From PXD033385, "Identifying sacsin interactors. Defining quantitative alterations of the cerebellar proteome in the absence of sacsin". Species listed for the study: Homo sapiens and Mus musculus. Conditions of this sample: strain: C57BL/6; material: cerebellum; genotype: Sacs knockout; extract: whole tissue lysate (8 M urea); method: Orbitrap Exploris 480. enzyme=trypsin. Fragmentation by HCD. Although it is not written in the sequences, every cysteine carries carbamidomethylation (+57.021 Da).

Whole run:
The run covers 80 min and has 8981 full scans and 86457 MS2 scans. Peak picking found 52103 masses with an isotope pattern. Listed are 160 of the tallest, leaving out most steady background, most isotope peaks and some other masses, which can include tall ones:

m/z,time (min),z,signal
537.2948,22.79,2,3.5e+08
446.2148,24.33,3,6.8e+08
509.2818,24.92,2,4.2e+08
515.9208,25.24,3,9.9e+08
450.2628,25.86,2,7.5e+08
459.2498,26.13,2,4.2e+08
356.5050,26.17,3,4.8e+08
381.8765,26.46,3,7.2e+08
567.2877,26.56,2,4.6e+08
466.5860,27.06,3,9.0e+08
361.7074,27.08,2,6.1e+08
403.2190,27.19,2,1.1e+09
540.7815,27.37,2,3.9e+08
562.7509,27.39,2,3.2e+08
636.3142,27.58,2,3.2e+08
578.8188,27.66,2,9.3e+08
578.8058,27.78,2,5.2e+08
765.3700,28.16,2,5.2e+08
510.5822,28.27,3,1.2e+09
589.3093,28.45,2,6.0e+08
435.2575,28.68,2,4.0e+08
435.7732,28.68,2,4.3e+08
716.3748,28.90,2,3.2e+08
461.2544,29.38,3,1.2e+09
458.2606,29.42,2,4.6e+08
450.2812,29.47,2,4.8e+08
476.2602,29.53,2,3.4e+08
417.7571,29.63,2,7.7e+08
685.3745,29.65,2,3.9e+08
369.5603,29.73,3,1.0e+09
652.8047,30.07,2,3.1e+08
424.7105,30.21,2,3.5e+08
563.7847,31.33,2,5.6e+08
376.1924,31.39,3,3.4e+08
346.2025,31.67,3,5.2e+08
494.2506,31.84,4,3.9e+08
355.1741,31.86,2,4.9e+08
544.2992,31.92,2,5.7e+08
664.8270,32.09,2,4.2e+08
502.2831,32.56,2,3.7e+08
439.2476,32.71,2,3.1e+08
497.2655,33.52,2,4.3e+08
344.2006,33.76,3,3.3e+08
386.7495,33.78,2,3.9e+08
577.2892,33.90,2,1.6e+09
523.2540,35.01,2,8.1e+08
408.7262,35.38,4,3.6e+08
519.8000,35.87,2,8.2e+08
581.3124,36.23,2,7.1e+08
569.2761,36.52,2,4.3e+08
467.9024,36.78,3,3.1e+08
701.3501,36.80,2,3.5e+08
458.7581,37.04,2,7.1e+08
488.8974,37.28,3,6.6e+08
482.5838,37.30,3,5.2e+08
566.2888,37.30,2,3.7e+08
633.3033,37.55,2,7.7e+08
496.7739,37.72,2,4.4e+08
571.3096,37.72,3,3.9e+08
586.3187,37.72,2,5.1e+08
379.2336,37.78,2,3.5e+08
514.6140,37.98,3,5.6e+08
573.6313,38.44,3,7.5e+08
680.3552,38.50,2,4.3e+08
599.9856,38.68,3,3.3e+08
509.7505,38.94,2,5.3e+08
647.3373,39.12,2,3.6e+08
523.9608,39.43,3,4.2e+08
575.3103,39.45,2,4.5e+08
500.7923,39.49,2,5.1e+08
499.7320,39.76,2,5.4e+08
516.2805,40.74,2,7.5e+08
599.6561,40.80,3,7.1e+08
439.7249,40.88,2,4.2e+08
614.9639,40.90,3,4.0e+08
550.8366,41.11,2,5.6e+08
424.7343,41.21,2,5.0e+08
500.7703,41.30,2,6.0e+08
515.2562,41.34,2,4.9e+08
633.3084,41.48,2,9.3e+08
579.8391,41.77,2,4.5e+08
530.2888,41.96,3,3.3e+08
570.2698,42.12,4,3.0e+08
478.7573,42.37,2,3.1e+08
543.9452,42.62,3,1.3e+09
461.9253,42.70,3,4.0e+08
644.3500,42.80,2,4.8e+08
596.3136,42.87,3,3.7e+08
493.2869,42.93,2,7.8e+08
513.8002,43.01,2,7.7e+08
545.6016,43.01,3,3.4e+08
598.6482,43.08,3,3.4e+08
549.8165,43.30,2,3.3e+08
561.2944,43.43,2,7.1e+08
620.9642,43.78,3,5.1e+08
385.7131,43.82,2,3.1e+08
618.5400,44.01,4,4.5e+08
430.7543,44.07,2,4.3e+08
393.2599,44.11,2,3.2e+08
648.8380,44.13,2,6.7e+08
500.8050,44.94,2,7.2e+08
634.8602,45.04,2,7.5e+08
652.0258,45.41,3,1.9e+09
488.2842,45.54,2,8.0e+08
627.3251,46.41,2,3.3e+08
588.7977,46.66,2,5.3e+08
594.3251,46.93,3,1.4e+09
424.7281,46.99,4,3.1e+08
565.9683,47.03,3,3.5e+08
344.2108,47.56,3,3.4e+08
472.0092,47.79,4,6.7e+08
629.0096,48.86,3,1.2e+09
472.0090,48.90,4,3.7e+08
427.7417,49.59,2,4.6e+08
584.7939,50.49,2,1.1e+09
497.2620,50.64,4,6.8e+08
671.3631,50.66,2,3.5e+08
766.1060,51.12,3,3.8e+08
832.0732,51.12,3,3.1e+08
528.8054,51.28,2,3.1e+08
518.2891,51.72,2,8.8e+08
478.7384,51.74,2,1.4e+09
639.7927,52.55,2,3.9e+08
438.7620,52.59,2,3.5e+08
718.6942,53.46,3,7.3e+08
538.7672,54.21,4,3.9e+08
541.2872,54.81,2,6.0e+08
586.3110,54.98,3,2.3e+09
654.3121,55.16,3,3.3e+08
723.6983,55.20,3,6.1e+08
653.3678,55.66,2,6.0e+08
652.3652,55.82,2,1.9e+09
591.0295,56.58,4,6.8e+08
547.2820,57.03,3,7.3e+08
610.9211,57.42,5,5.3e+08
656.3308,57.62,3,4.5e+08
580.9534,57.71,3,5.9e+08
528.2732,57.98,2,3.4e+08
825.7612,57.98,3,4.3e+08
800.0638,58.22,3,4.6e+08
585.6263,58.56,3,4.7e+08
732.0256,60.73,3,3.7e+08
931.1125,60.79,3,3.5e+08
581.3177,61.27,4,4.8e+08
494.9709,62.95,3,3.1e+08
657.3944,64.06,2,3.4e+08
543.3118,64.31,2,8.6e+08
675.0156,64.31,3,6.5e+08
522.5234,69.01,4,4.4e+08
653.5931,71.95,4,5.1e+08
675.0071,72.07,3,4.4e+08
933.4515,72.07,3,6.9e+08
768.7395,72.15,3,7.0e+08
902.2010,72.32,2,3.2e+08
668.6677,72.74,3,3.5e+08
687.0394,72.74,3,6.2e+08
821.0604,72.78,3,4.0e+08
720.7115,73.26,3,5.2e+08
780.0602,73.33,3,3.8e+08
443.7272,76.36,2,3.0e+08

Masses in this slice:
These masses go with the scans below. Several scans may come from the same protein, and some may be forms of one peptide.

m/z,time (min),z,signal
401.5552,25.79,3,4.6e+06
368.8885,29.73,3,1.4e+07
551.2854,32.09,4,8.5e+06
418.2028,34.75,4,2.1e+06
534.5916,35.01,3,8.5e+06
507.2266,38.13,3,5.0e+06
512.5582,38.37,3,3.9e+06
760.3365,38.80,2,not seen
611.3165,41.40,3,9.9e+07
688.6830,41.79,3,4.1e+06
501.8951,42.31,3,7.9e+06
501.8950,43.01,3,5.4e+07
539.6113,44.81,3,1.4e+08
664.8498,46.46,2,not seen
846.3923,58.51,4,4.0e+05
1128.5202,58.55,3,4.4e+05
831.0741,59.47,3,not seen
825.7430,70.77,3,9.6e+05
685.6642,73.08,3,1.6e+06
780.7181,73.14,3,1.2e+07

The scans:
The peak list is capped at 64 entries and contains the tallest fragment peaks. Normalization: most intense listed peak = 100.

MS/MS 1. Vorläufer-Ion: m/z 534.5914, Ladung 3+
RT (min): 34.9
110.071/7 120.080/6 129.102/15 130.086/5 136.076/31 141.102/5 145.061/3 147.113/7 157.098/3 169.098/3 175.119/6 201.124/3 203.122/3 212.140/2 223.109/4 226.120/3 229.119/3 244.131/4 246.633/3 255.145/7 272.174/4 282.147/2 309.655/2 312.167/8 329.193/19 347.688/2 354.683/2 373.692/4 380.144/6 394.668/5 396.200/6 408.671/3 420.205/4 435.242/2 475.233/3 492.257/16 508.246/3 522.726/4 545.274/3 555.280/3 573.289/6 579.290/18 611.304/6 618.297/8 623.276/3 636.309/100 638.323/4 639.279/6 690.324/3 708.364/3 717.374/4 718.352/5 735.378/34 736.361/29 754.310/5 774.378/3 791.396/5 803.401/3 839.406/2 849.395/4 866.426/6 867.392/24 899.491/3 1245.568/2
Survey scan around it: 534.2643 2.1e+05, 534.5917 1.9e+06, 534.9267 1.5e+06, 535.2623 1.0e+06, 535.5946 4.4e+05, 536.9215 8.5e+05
Match: IDKTDYMVGSYGPR (confidence 99%)
Protein: Rho GDP-dissociation inhibitor 1 (Arhgdia, Q99PT1)
Annotated peaks: int(VG-CO) (129.102), imm. Y (136.076), int(GS) (145.061), int(VG) (157.098), y1+ (175.119), a2+ (201.124), b2+ (229.119), int(DK) (244.131), y4++ (246.633), y2-NH3+ (255.145), y2+ (272.174), y6-H2O++ (309.655), y3-NH3+ (312.167), y3+ (329.193), int(TDY) (380.144), y4-NH3+ (475.233), y4+ (492.257), b5-H2O+ (555.280), b5+ (573.289), y5+ (579.290), y6-H2O+ (618.297), y11++ (623.276), y6+ (636.309), y7-H2O+ (717.374), b6-H2O+ (718.352), y7+ (735.378), b6+ (736.361), b7-H2O+ (849.395), y8+ (866.426), b7+ (867.392), y11+ (1245.568)

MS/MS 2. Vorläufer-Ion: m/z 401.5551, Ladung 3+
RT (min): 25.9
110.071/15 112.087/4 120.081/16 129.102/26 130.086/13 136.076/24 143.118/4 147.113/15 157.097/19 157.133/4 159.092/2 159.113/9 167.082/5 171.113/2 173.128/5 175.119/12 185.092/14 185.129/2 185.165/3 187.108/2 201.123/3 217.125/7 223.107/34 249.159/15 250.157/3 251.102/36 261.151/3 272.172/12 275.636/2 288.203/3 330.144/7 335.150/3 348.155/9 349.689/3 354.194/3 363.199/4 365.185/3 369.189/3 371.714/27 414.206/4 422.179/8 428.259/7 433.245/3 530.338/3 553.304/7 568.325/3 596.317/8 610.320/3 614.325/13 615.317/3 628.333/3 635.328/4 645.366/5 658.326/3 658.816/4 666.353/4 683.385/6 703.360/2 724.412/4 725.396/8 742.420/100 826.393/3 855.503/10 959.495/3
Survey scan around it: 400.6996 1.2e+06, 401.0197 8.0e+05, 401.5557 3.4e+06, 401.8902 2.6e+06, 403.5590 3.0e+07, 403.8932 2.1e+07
Match: PSYIPDRVQK (confidence 99%)
Protein: Rab GDP dissociation inhibitor alpha (Gdi1, P50396)
Annotated peaks: imm. R-NH3 (112.087), y1-H2O+ (129.102), y1-NH3+ (130.086), imm. Y (136.076), y1+ (147.113), a2+ (157.097), b2-H2O+ (167.082), b2+ (185.092), int(SY-CO) (223.107), int(SY) (251.102), b3-H2O+ (330.144), b3+ (348.155), y6-NH3++ (363.199), int(PDR) (369.189), y6++ (371.714), y7++ (428.259), y4+ (530.338), y9++ (553.304), int(PDRVQ) (596.317), y5+ (645.366), y6-H2O+ (724.412), y6-NH3+ (725.396), y6+ (742.420), y7+ (855.503)

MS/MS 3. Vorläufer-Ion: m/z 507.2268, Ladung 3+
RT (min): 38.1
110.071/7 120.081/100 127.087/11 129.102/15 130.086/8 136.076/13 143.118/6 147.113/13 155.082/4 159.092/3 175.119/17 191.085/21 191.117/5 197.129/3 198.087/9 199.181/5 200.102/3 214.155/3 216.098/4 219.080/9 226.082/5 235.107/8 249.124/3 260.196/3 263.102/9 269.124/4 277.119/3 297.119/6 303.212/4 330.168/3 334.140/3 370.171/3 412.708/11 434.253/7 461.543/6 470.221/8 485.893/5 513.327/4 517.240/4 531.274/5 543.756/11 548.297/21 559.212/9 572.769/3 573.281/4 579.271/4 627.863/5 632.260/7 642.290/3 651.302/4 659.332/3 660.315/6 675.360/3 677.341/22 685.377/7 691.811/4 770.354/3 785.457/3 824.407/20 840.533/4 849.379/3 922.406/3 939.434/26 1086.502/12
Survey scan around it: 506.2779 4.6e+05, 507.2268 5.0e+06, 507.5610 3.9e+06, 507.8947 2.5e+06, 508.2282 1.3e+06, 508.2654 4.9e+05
Match: M[Oxidation]AGSAFDFENMKR (confidence 99%)
Protein: Rab GDP dissociation inhibitor alpha (Gdi1, P50396)
Annotated peaks: imm. F (120.081), b2-CH4SO+ (155.082), y1+ (175.119), a2+ (191.085), int(AGS-H2O) (198.087), int(AGS) (216.098), b2+ (219.080), int(FD-CO) (235.107), int(FE-CO) (249.124), int(FD) (263.102), int(FE) (277.119), y2+ (303.212), y5-H2O++ (330.168), int(AFD) (334.140), b5-CH4SO+ (370.171), y6++ (412.708), y3+ (434.253), y7++ (470.221), prec-CH4SO+++ (485.893), b6-CH4SO+ (517.240), y4-NH3+ (531.274), y8++ (543.756), y4+ (548.297), y9++ (579.271), y11-H2O++ (642.290), y11++ (651.302), y5-H2O+ (659.332), y5-NH3+ (660.315), y5+ (677.341), y6+ (824.407), y7-NH3+ (922.406), y7+ (939.434), y8+ (1086.502)

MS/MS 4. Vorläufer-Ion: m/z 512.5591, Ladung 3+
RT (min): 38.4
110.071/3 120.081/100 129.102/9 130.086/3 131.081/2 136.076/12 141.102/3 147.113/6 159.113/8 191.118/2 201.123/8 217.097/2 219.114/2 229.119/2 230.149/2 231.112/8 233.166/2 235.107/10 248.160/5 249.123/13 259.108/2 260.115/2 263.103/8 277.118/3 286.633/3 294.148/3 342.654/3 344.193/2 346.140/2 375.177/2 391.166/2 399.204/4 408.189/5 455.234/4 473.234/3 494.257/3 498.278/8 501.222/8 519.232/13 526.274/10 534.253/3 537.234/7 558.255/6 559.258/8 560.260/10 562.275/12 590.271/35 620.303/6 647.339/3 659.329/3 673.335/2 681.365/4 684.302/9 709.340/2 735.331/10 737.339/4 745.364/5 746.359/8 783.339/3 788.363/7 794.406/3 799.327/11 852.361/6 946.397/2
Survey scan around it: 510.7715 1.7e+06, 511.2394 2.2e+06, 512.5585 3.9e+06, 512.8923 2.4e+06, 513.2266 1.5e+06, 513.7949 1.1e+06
Match: RM[Oxidation]AGSAFDFENM[Oxidation]K (confidence 99%)
Protein: Rab GDP dissociation inhibitor alpha (Gdi1, P50396)
Annotated peaks: imm. F (120.081), y1-H2O+ (129.102), y1-NH3+ (130.086), y1+ (147.113), int(AF-CO) (191.118), int(AF) (219.114), y2-CH4SO+ (230.149), int(FD-CO) (235.107), y4-H2O++ (260.115), int(FD) (263.103), y2-NH3+ (277.118), b6-H2O++ (286.633), y2+ (294.148), y5++ (342.654), y3-CH4SO+ (344.193), b3+ (375.177), y3-NH3+ (391.166), y3+ (408.189), b5-CH4SO+ (455.234), y4-CH4SO+ (473.234), b5-H2O+ (501.222), b5+ (519.232), b6-CH4SO+ (526.274), y4+ (537.234), a6+ (562.275), b6+ (590.271), y5-CH4SO+ (620.303), y5+ (684.302), a7+ (709.340), y6-CH4SO+ (735.331), b7+ (737.339), b8-CH4SO+ (788.363), y6+ (799.327), b8+ (852.361), y7+ (946.397)

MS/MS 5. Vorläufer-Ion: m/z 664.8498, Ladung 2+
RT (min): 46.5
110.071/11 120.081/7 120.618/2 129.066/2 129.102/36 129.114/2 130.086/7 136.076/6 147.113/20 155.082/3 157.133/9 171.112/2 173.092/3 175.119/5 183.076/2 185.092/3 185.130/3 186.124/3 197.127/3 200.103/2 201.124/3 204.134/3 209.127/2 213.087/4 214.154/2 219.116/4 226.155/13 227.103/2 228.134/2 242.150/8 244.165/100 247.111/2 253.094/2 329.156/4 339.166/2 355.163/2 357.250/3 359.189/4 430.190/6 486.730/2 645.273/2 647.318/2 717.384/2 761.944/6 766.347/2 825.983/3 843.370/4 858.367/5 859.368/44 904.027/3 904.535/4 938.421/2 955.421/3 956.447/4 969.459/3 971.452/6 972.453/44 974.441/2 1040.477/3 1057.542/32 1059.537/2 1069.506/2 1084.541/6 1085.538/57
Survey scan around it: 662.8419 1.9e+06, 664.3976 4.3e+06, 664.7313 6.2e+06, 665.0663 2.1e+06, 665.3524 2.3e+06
Match: GRDW[Oxidation]NVDLIPK (confidence 75%)
Protein: Rab GDP dissociation inhibitor alpha (Gdi1, P50396) (or a close relative), if the peptide is right
Annotated peaks: y1-H2O+ (129.102), imm. R (129.114), y1-NH3+ (130.086), y1+ (147.113), y2-H2O+ (226.155), y2+ (244.165), b3+ (329.156), y3+ (357.250), b7++ (430.190), b8++ (486.730), b5+ (645.273), b7+ (859.368), b8-NH3+ (955.421), b8+ (972.453), a9+ (1057.542), b9+ (1085.538)

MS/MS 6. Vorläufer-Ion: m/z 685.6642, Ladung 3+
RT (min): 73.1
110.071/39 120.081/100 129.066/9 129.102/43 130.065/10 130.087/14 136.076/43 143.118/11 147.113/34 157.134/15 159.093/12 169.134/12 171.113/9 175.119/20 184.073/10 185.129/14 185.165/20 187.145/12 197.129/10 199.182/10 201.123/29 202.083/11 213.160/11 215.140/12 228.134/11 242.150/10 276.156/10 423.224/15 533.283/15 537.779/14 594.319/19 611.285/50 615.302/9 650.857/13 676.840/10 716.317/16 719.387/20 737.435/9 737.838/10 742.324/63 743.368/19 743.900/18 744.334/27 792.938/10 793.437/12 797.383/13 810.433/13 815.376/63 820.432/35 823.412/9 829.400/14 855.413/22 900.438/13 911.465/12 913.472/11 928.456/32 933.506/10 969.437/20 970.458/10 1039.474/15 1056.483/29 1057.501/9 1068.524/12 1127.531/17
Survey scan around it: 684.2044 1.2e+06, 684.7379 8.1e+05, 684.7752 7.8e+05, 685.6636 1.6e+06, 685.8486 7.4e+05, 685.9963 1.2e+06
Match: VPSTETEALASNLMGMFEK (confidence 99%)
Protein: Rab GDP dissociation inhibitor alpha (Gdi1, P50396)
Annotated peaks: imm. F (120.081), y1-H2O+ (129.102), y1-NH3+ (130.087), y1+ (147.113), int(AL-CO) (157.134), a2+ (169.134), int(SN-H2O) (184.073), int(AL) (185.129), b2+ (197.129), int(SN) (202.083), int(NL) (228.134), y2+ (276.156), y3+ (423.224), y5+ (611.285), b6+ (615.302), y6+ (742.324), b7+ (744.334), b8-H2O+ (797.383), b8+ (815.376), y7+ (855.413), b9+ (928.456), y8+ (969.437), y9-NH3+ (1039.474), y9+ (1056.483), b11-H2O+ (1068.524), y10+ (1127.531)

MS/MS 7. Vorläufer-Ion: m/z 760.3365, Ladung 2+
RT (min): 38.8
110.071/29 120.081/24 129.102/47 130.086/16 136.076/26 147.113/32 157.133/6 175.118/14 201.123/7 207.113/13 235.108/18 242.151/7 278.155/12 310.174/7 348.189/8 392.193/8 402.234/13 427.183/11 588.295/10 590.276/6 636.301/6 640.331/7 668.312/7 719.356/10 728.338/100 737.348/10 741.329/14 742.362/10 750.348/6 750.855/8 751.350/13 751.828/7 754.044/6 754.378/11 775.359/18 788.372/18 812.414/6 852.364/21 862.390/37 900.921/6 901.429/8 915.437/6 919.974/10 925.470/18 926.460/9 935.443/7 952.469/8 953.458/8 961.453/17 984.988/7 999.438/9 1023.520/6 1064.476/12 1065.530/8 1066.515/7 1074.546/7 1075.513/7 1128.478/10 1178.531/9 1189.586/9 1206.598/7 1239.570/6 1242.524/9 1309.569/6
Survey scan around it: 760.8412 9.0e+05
Compared with scan 4, this peptide measures about 16.00 Da lighter. Recurring here: that scan's b6+, b7+, b8+ and y1+. Moved by the same mass: scan 4's y2+ to 278.155, y3+ to 392.193, y5+ to 668.312.
Match: RM[Oxidation]AGSAFDFENMK (confidence 99%)
Protein: Rab GDP dissociation inhibitor alpha (Gdi1, P50396)
Annotated peaks: imm. F (120.081), y1-H2O+ (129.102), y1-NH3+ (130.086), y1+ (147.113), y2+ (278.155), y3+ (392.193), b6+ (590.276), y5+ (668.312), prec-CH4SO++ (728.338), b7+ (737.348), prec-NH3++ (751.828), b8-CH4SO+ (788.372), b8+ (852.364), b9-CH4SO+ (935.443), b9+ (999.438), b10-CH4SO+ (1064.476), b10+ (1128.478), b11-CH4SO+ (1178.531), b11+ (1242.524), b12-CH4SO+ (1309.569)

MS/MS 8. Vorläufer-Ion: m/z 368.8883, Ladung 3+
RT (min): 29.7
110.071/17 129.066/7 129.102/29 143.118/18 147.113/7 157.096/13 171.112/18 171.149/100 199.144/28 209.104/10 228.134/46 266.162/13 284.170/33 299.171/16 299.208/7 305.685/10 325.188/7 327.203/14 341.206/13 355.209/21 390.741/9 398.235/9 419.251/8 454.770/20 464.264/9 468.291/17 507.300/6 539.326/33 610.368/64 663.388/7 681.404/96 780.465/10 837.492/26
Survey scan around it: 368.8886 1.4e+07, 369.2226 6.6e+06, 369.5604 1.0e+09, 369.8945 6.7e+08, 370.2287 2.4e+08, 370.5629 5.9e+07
Match: unidentified
Seems to contain ions of: VVAGVAAALAHK/3 at m/z 369.56, with y1+ (147.113), b2+ (199.144), y2+ (284.170), b4+ (327.203), y3+ (355.209), y4+ (468.291), y5+ (539.326), y6+ (610.368), y7+ (681.404), y9+ (837.492)

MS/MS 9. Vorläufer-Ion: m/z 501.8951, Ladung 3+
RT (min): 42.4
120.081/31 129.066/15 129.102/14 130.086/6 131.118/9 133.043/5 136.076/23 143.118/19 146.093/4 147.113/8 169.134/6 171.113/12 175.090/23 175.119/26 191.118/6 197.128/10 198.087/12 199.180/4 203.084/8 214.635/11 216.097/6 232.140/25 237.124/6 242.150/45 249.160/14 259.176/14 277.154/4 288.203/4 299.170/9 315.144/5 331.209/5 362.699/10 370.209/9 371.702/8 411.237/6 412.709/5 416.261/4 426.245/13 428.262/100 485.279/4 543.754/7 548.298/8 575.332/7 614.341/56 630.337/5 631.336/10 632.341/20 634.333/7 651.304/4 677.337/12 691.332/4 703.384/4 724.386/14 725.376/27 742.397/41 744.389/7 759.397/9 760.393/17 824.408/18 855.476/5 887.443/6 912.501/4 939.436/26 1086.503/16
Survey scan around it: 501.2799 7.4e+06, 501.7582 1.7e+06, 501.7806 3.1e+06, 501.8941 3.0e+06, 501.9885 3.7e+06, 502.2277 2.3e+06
Relative to scan 3, the neutral mass is about 16.00 Da lighter. Recurring here: scan 3's y4+, y5+, y6+, y6++, y7+, y8+, y8++ and y11++. Shifted by that mass: that scan's b2+ to 203.084.
Match: MAGSAFDFENMKR (confidence 99%)
Protein: Rab GDP dissociation inhibitor alpha (Gdi1, P50396)
Annotated peaks: imm. F (120.081), a2+ (175.090), y1+ (175.119), int(AGS-H2O) (198.087), b2+ (203.084), int(AGS) (216.097), y6++ (412.709), y8++ (543.754), y4+ (548.298), y11++ (651.304), y5+ (677.337), y6+ (824.408), y7+ (939.436), y8+ (1086.503)

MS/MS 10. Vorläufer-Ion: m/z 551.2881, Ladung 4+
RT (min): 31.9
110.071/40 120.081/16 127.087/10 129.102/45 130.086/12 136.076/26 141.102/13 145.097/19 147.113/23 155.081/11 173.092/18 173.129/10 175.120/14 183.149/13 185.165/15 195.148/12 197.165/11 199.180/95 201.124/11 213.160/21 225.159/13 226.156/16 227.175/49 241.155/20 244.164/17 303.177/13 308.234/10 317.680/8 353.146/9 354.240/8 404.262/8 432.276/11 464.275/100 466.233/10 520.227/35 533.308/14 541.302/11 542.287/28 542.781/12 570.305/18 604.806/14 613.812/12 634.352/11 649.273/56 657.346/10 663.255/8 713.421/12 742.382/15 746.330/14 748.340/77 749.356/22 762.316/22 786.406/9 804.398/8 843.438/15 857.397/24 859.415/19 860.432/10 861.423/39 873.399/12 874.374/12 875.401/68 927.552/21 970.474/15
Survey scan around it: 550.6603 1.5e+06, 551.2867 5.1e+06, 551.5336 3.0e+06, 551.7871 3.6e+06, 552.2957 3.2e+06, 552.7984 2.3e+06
Match: [Gln->pyro-Glu]-QDGPLPKPHSVSLNDTETRK (confidence 90%)
Protein: Vesicle-associated membrane protein-associated protein A (Vapa, Q9WV55)
Annotated peaks: imm. H (110.071), y1-H2O+ (129.102), y1-NH3+ (130.086), y1+ (147.113), y5++ (317.680), y3+ (404.262), y4+ (533.308), b12-H2O++ (604.806), b12++ (613.812), y5+ (634.352), y13++ (742.382)

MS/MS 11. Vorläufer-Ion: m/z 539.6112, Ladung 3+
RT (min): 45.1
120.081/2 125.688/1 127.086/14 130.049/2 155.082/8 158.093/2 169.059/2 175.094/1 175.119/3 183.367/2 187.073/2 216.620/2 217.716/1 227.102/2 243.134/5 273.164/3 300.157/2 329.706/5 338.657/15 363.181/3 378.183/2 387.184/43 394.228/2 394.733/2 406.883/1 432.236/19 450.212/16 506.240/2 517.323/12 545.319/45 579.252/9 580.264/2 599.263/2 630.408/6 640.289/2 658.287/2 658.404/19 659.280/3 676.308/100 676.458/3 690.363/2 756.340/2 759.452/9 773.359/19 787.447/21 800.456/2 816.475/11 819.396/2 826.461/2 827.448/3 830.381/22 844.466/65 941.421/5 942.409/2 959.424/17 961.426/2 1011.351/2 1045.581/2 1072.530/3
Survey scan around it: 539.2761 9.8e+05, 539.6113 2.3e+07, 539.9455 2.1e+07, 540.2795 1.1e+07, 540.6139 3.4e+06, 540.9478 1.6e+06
Match: RFQLLEGPPESMGR (confidence 50%); RFQILEGPPESMGR (confidence 50%)
I/L variants: identical fragment masses.
Protein: Rab GDP dissociation inhibitor alpha (Gdi1, P50396)
Annotated peaks for the first candidate: imm. F (120.081), int(GP-CO) (127.086), int(GP) (155.082), y1-NH3+ (158.093), int(EG-H2O) (169.059), y1+ (175.119), int(EG) (187.073), b3++ (216.620), int(PE) (227.102), int(LE) (243.134), b4++ (273.164), int(LEG) (300.157), b5++ (329.706), y6++ (338.657), y3+ (363.181), y7-H2O++ (378.183), y7++ (387.184), b6++ (394.228), b3+ (432.236), y4+ (450.212), a4+ (517.323), b4+ (545.319), y5+ (579.252), a5+ (630.408), b5+ (658.404), y6-NH3+ (659.280), y6+ (676.308), y7-NH3+ (756.340), a6+ (759.452), y7+ (773.359), b6+ (787.447), a7+ (816.475), b7-H2O+ (826.461), b7-NH3+ (827.448), y8+ (830.381), b7+ (844.466), y9-H2O+ (941.421), y9+ (959.424)

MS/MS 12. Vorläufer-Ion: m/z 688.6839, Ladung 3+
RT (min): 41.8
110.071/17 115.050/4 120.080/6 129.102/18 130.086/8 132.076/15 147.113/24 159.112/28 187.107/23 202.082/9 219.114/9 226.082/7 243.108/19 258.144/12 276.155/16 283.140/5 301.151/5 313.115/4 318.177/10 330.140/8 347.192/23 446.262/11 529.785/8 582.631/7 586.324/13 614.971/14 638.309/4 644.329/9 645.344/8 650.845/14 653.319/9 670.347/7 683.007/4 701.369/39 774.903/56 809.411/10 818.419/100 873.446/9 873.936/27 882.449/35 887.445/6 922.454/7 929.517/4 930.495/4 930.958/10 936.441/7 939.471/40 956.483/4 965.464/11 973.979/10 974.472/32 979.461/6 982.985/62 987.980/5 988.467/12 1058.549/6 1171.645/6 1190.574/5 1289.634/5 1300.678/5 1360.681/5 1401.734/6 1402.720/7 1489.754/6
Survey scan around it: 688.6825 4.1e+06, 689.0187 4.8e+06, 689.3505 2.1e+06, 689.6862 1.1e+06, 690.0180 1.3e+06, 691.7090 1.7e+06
Match: VSNQSFTEIERQAQVAEK (confidence 99%)
Protein: ADP-ribosylation factor GTPase-activating protein 2 (Arfgap2, Q99K28)
Annotated peaks: imm. F (120.080), y1-H2O+ (129.102), y1-NH3+ (130.086), y1+ (147.113), a2+ (159.112), b2+ (187.107), int(SN) (202.082), int(NQ) (243.108), y2-H2O+ (258.144), y2+ (276.155), b3-H2O+ (283.140), b3+ (301.151), int(SNQ) (330.140), y3+ (347.192), y4+ (446.262), y9++ (529.785), y10++ (586.324), y11++ (650.845), prec-NH3+++ (683.007), y12++ (701.369), y13++ (774.903), y14-H2O++ (809.411), y14++ (818.419), y15-H2O++ (873.446), y15-NH3++ (873.936), y15++ (882.449), y8+ (929.517), y16-NH3++ (930.958), y16++ (939.471), y17-H2O++ (973.979), y17-NH3++ (974.472), y17++ (982.985), b9-H2O+ (988.467), y9+ (1058.549), y10+ (1171.645), y11+ (1300.678), y12+ (1401.734)

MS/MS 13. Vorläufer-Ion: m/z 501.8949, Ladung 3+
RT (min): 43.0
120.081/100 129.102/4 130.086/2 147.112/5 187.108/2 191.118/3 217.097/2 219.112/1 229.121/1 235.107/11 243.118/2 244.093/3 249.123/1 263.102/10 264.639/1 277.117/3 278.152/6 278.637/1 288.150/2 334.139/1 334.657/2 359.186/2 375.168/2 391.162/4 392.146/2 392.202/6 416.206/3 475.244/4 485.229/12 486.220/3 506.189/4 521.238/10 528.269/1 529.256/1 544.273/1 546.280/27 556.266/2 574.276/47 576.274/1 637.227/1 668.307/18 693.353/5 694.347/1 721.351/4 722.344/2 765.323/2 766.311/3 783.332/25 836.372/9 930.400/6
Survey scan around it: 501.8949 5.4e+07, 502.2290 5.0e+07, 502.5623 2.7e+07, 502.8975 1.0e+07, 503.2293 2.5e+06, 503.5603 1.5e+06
Relative to scan 7, the neutral mass is about 16.00 Da lighter. The peaks in common include that scan's y1+, y2+ and y5+. Moved by the same mass: scan 7's b6+ to 574.276, b7+ to 721.351, b8+ to 836.372.
Match: RMAGSAFDFENMK (confidence 99%)
Protein: Rab GDP dissociation inhibitor alpha (Gdi1, P50396)
Annotated peaks: imm. F (120.081), y1-H2O+ (129.102), y1-NH3+ (130.086), y1+ (147.112), int(AF-CO) (191.118), int(AF) (219.112), int(FD-CO) (235.107), b5-H2O++ (243.118), int(EN) (244.093), int(FE-CO) (249.123), int(FD) (263.102), int(FE) (277.117), y2+ (278.152), b6-H2O++ (278.637), b2+ (288.150), int(AFD) (334.139), y5++ (334.657), b3+ (359.186), y3-NH3+ (375.168), int(FEN) (391.162), int(DFE) (392.146), b4+ (416.206), b5-H2O+ (485.229), int(DFEN) (506.189), y4+ (521.238), a6+ (546.280), b6-H2O+ (556.266), b6+ (574.276), y5+ (668.307), a7+ (693.353), b7+ (721.351), y6-H2O+ (765.323), y6-NH3+ (766.311), y6+ (783.332), b8+ (836.372), y7+ (930.400)

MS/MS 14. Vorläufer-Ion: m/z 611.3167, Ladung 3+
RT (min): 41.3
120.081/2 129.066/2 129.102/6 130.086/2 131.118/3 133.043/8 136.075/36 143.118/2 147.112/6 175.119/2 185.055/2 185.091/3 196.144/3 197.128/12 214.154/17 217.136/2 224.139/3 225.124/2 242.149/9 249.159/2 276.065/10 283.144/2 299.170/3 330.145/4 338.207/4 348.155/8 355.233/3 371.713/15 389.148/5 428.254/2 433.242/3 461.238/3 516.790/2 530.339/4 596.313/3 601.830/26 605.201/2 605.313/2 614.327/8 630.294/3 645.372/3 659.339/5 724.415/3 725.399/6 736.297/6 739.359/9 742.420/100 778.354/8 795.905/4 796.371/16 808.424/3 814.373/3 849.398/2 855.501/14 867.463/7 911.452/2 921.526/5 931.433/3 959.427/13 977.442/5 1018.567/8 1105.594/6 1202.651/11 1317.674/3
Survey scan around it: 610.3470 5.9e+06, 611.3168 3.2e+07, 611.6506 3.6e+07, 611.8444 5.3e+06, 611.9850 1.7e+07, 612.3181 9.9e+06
Against scan 2, the neutral mass is about 629.28 Da heavier. Recurring here: that scan's y1+, y4+, y5+, y6+, y6++, y7+ and y7++. Shifted by that mass: scan 2's b2+ to 814.373 (b7+ here), b3+ to 977.442 (b8+ here).
Match: QLICDPSYIPDRVQK (confidence 99%)
Protein: Rab GDP dissociation inhibitor alpha (Gdi1, P50396)
Annotated peaks: y1-H2O+ (129.102), y1-NH3+ (130.086), imm. C(cam) (133.043), imm. Y (136.075), y1+ (147.112), int(PS) (185.091), a2+ (214.154), b2-H2O+ (224.139), b2-NH3+ (225.124), b2+ (242.149), int(CD) (276.065), int(PSY-H2O) (330.145), b3-NH3+ (338.207), int(PSY) (348.155), b3+ (355.233), y6++ (371.713), int(ICD) (389.148), y7++ (428.254), int(PSYI) (461.238), y4+ (530.339), int(PDRVQ) (596.313), y10++ (601.830), prec-H2O+++ (605.313), b5+ (630.294), y5+ (645.372), y11++ (659.339), y6-H2O+ (724.415), y6-NH3+ (725.399), y12++ (739.359), y6+ (742.420), y13++ (795.905), b7-H2O+ (796.371), b7+ (814.373), y7+ (855.501), b8-H2O+ (959.427), b8+ (977.442), y8+ (1018.567), y9+ (1105.594), y10+ (1202.651), y11+ (1317.674)

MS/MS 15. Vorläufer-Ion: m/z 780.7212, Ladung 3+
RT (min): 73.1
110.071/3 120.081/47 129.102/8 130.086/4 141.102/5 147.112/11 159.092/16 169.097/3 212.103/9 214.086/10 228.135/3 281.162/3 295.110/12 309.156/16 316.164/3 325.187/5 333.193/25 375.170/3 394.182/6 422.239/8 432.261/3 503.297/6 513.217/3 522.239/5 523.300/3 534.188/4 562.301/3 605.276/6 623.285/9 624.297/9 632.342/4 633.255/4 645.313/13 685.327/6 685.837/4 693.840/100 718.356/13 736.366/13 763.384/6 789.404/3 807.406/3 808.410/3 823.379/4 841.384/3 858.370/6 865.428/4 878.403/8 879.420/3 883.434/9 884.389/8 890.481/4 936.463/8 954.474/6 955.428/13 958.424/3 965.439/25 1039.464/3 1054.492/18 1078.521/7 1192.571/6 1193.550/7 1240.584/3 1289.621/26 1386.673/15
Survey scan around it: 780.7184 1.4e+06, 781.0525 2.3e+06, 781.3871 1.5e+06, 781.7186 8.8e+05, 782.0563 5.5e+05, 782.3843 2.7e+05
Match: FM[Oxidation]VQTIFAPPNISDMEAVWK (confidence 99%)
Protein: Vesicle-associated membrane protein-associated protein A (Vapa, Q9WV55)
Annotated peaks: imm. F (120.081), y1-H2O+ (129.102), y1-NH3+ (130.086), int(AP-CO) (141.102), y1+ (147.112), imm. W (159.092), int(AP) (169.097), int(PN) (212.103), int(VQ) (228.135), b2+ (295.110), int(PPN) (309.156), y2-NH3+ (316.164), int(PNI) (325.187), y2+ (333.193), int(M[Oxidation]VQ) (375.170), b3+ (394.182), int(PPNI) (422.239), y3+ (432.261), y4+ (503.297), b4+ (522.239), b5-H2O+ (605.276), b5+ (623.285), int(PPNISD) (624.297), y5+ (632.342), y11++ (645.313), y12-NH3++ (685.327), y12++ (693.840), b6-H2O+ (718.356), b6+ (736.366), y6+ (763.384), b7-H2O+ (865.428), y7+ (878.403), b7+ (883.434), b8-CH4SO+ (890.481), b8-H2O+ (936.463), b8+ (954.474), y8+ (965.439), y9+ (1078.521), y10+ (1192.571), y11+ (1289.621), y12+ (1386.673)

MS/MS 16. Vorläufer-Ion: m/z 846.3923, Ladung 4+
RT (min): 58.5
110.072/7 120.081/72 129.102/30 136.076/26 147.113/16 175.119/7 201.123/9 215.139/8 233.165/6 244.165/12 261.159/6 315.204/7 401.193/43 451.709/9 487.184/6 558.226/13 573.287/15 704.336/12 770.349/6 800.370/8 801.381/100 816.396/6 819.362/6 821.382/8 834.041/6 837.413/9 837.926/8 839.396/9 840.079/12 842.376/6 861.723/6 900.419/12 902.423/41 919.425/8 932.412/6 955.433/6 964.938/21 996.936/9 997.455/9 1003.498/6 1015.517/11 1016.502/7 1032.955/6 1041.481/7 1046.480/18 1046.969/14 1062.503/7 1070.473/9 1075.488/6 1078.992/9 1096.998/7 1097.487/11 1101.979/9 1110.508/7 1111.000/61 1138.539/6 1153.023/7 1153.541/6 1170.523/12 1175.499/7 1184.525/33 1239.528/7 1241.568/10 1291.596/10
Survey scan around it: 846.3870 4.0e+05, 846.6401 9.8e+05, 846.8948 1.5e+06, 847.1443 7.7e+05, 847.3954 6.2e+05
Match: IDKTDYM[Oxidation]VGSYGPRAEEYEFLTPMEEAPK (confidence 90%)
Protein: Rho GDP-dissociation inhibitor 1 (Arhgdia, Q99PT1)
Annotated peaks: imm. F (120.081), y1-H2O+ (129.102), imm. Y (136.076), y1+ (147.113), a2+ (201.123), int(LT) (215.139), int(FL-CO) (233.165), y2+ (244.165), int(FL) (261.159), y3+ (315.204), y7++ (401.193), y8++ (451.709), int(PMEE) (487.184), int(PMEEA) (558.226), b5+ (573.287), y6+ (704.336), b14++ (800.370), y7+ (801.381), b16++ (900.419), y8+ (902.423), b17++ (964.938), y9+ (1015.517), b18++ (1046.480), b10-CH4SO+ (1062.503), b19-H2O++ (1101.979), b19++ (1111.000), b20-H2O++ (1175.499), b20++ (1184.525), y22-H2O++ (1241.568), b22++ (1291.596)

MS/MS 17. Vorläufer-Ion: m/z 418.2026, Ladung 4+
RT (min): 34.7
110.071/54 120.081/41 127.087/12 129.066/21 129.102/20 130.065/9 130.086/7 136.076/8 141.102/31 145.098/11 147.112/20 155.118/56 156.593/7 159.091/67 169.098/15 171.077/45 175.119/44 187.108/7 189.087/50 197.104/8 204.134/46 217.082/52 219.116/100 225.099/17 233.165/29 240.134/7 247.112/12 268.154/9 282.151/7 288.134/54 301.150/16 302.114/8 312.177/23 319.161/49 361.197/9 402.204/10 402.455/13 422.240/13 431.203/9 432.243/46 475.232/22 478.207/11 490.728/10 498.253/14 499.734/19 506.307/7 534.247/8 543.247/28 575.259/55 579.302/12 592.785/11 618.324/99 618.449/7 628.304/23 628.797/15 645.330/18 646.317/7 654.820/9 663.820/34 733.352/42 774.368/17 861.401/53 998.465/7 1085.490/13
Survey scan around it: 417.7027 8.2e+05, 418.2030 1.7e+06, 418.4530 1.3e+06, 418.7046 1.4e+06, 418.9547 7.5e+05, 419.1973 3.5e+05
Match: M[Oxidation]VPAAVSHSEFWHR (confidence 99%)
Protein: BSD domain-containing protein 1 (Bsdc1, Q80Y55)
Annotated peaks: imm. H (110.071), imm. F (120.081), int(PA-CO) (141.102), y2++ (156.593), imm. W (159.091), int(PA) (169.098), y1+ (175.119), int(VS) (187.108), int(SE-CO) (189.087), int(SH-CO) (197.104), int(SE) (217.082), a2+ (219.116), int(SH) (225.099), int(PAA) (240.134), b2+ (247.112), y2+ (312.177), prec-CH4SO++++ (402.204), prec-CH4SO++++ isotope (402.455), b5-CH4SO+ (422.240), y6++ (431.203), y12+++ (475.232), y7-H2O++ (490.728), y3+ (498.253), y7++ (499.734), y8-H2O++ (534.247), y8++ (543.247), y9++ (592.785), y10++ (628.304), y4+ (645.330), y11-H2O++ (654.820), y11++ (663.820), y5+ (774.368), y6+ (861.401), y7+ (998.465), y8+ (1085.490)

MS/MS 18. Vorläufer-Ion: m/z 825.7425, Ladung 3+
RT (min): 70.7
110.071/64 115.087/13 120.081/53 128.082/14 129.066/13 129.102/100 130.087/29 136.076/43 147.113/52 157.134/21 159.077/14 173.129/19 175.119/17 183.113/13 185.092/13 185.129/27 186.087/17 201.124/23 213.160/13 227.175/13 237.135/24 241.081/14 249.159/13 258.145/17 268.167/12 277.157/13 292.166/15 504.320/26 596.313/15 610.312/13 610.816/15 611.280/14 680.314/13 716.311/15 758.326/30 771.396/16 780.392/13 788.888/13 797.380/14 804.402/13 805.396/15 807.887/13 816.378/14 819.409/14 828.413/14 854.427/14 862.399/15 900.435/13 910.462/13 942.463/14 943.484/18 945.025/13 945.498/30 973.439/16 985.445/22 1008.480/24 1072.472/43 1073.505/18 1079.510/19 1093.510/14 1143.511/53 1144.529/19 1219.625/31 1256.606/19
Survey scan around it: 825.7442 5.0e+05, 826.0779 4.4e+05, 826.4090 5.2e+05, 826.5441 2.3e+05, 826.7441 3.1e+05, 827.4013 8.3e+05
Match: IYKVPSTETEALASNLM[Oxidation]GMFEK (confidence 85%)
Protein: Rab GDP dissociation inhibitor alpha (Gdi1, P50396)
Annotated peaks: imm. F (120.081), y1-H2O+ (129.102), y1-NH3+ (130.087), imm. Y (136.076), y1+ (147.113), a2+ (249.159), y2-H2O+ (258.145), b2+ (277.157), b4+ (504.320), b11++ (610.312), b11++ isotope (610.816), y5+ (611.280), y6+ (758.326), y8+ (985.445), y9-CH4SO+ (1008.480), y9+ (1072.472), y10+ (1143.511), b11+ (1219.625), y11+ (1256.606)

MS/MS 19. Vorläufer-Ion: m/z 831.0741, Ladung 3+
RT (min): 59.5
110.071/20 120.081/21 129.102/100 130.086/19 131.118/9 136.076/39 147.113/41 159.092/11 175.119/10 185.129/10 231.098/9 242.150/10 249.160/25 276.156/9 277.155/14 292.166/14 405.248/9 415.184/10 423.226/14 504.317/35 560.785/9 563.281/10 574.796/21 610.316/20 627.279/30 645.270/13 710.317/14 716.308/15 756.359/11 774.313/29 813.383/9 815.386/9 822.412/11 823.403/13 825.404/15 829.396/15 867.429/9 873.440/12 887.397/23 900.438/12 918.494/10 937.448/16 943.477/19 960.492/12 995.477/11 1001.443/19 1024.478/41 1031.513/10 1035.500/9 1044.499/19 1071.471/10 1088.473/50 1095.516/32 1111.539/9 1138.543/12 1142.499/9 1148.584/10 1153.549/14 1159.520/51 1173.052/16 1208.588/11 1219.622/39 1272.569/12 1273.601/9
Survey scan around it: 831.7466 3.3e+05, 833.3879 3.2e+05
Relative to scan 18, the neutral mass is about 15.99 Da heavier. The peaks in common include that scan's b2+, b4+, b11+, b11++ and y1+. Moved by the same mass: scan 18's y5+ to 627.279, y6+ to 774.313, y8+ to 1001.443, y9+ to 1088.473, y10+ to 1159.520.
Match: IYKVPSTETEALASNLM[Oxidation]GM[Oxidation]FEK (confidence 99%)
Protein: Rab GDP dissociation inhibitor alpha (Gdi1, P50396)
Annotated peaks: imm. F (120.081), y1-H2O+ (129.102), y1-NH3+ (130.086), imm. Y (136.076), y1+ (147.113), int(AL) (185.129), int(TE) (231.098), a2+ (249.160), y2+ (276.156), b2+ (277.155), int(YK) (292.166), b3+ (405.248), int(PSTE) (415.184), y3+ (423.226), b4+ (504.317), y5-CH4SO+ (563.281), b10++ (574.796), b11++ (610.316), y5+ (627.279), int(PSTETE) (645.270), y6-CH4SO+ (710.317), y6+ (774.313), y7-CH4SO+ (823.403), prec-NH3+++ (825.404), y7+ (887.397), b8+ (918.494), y8-CH4SO+ (937.448), y8+ (1001.443), y9-CH4SO+ (1024.478), y9+ (1088.473), y10-CH4SO+ (1095.516), y10-NH3+ (1142.499), b10+ (1148.584), y10+ (1159.520), b21++ (1173.052), b11+ (1219.622)

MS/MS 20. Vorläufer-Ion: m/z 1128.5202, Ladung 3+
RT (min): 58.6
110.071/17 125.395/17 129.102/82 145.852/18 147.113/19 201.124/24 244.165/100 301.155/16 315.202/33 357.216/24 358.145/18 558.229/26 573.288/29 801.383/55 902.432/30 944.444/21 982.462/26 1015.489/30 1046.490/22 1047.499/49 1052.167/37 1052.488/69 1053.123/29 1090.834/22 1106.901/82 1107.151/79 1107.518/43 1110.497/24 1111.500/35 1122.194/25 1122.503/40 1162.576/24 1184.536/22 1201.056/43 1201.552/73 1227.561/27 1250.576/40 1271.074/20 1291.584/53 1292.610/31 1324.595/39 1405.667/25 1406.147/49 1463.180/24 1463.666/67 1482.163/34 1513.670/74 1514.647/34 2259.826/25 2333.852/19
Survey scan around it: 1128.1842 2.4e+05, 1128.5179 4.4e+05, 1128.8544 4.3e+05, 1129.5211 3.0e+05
Match: IDKTDYM[Oxidation]VGSYGPRAEEYEFLTPMEEAPK as its M+1 isotope (confidence 99%)
Protein: Rho GDP-dissociation inhibitor 1 (Arhgdia, Q99PT1)
Annotated peaks: y1-H2O+ (129.102), y1+ (147.113), a2+ (201.124), y2+ (244.165), y3+ (315.202), b3+ (357.216), int(PME) (358.145), b5+ (573.288), y7+ (801.383), y8+ (902.432), b8+ (982.462), b18++ (1046.490), y18++ (1047.499), prec-H2O+++ (1122.194), prec-NH3+++ (1122.503), y10+ (1162.576), b20++ (1184.536), y21++ (1201.056), y21++ isotope (1201.552), y22++ (1250.576), b22++ (1291.584), y25++ (1463.180), y26++ (1513.670)

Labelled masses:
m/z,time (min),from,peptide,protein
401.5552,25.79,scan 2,PSYIPDRVQK,Gdi1
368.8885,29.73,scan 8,unassigned,-
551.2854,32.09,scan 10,[Gln->pyro-Glu]-QDGPLPKPHSVSLNDTETRK,Vapa
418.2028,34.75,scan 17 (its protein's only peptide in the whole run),M[Oxidation]VPAAVSHSEFWHR,Bsdc1 (rests on one peptide)
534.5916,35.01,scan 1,IDKTDYMVGSYGPR,Arhgdia
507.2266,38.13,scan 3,M[Oxidation]AGSAFDFENMKR,Gdi1
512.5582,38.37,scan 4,RM[Oxidation]AGSAFDFENM[Oxidation]K,Gdi1
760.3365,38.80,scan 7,RM[Oxidation]AGSAFDFENMK,Gdi1
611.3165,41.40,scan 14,QLICDPSYIPDRVQK,Gdi1
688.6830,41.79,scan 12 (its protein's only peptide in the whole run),VSNQSFTEIERQAQVAEK,Arfgap2 (rests on one peptide)
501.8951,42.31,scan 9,MAGSAFDFENMKR,Gdi1
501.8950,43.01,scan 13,RMAGSAFDFENMK,Gdi1
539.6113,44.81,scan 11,RFQLLEGPPESMGR (I or L uncertain),Gdi1
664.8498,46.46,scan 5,GRDW[Oxidation]NVDLIPK (uncertain),"Gdi1 (or a close relative), if the peptide is right"
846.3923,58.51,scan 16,IDKTDYM[Oxidation]VGSYGPRAEEYEFLTPMEEAPK,Arhgdia
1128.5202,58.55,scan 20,IDKTDYM[Oxidation]VGSYGPRAEEYEFLTPMEEAPK as its M+1 isotope,Arhgdia
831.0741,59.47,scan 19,IYKVPSTETEALASNLM[Oxidation]GM[Oxidation]FEK,Gdi1
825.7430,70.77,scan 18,IYKVPSTETEALASNLM[Oxidation]GMFEK,Gdi1
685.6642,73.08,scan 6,VPSTETEALASNLMGMFEK,Gdi1
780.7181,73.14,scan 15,FM[Oxidation]VQTIFAPPNISDMEAVWK,Vapa

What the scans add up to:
- Scans 1, 16 and 20: 2 peptides of Rho GDP-dissociation inhibitor 1 (Arhgdia, Q99PT1). These scans cover residues 139-167 of its 204 residues.
- Scans 2, 3, 4, 6, 7, 9, 11, 13, 14, 18 and 19: 7 peptides of Rab GDP dissociation inhibitor alpha (Gdi1, P50396). These scans cover residues 55-68, 116-137, 279-293 and 423-436 of its 447 residues. Scan 5 may belong here too.
- Scans 10 and 15: 2 peptides of Vesicle-associated membrane protein-associated protein A (Vapa, Q9WV55). These scans cover residues 95-114 and 155-174 of its 249 residues.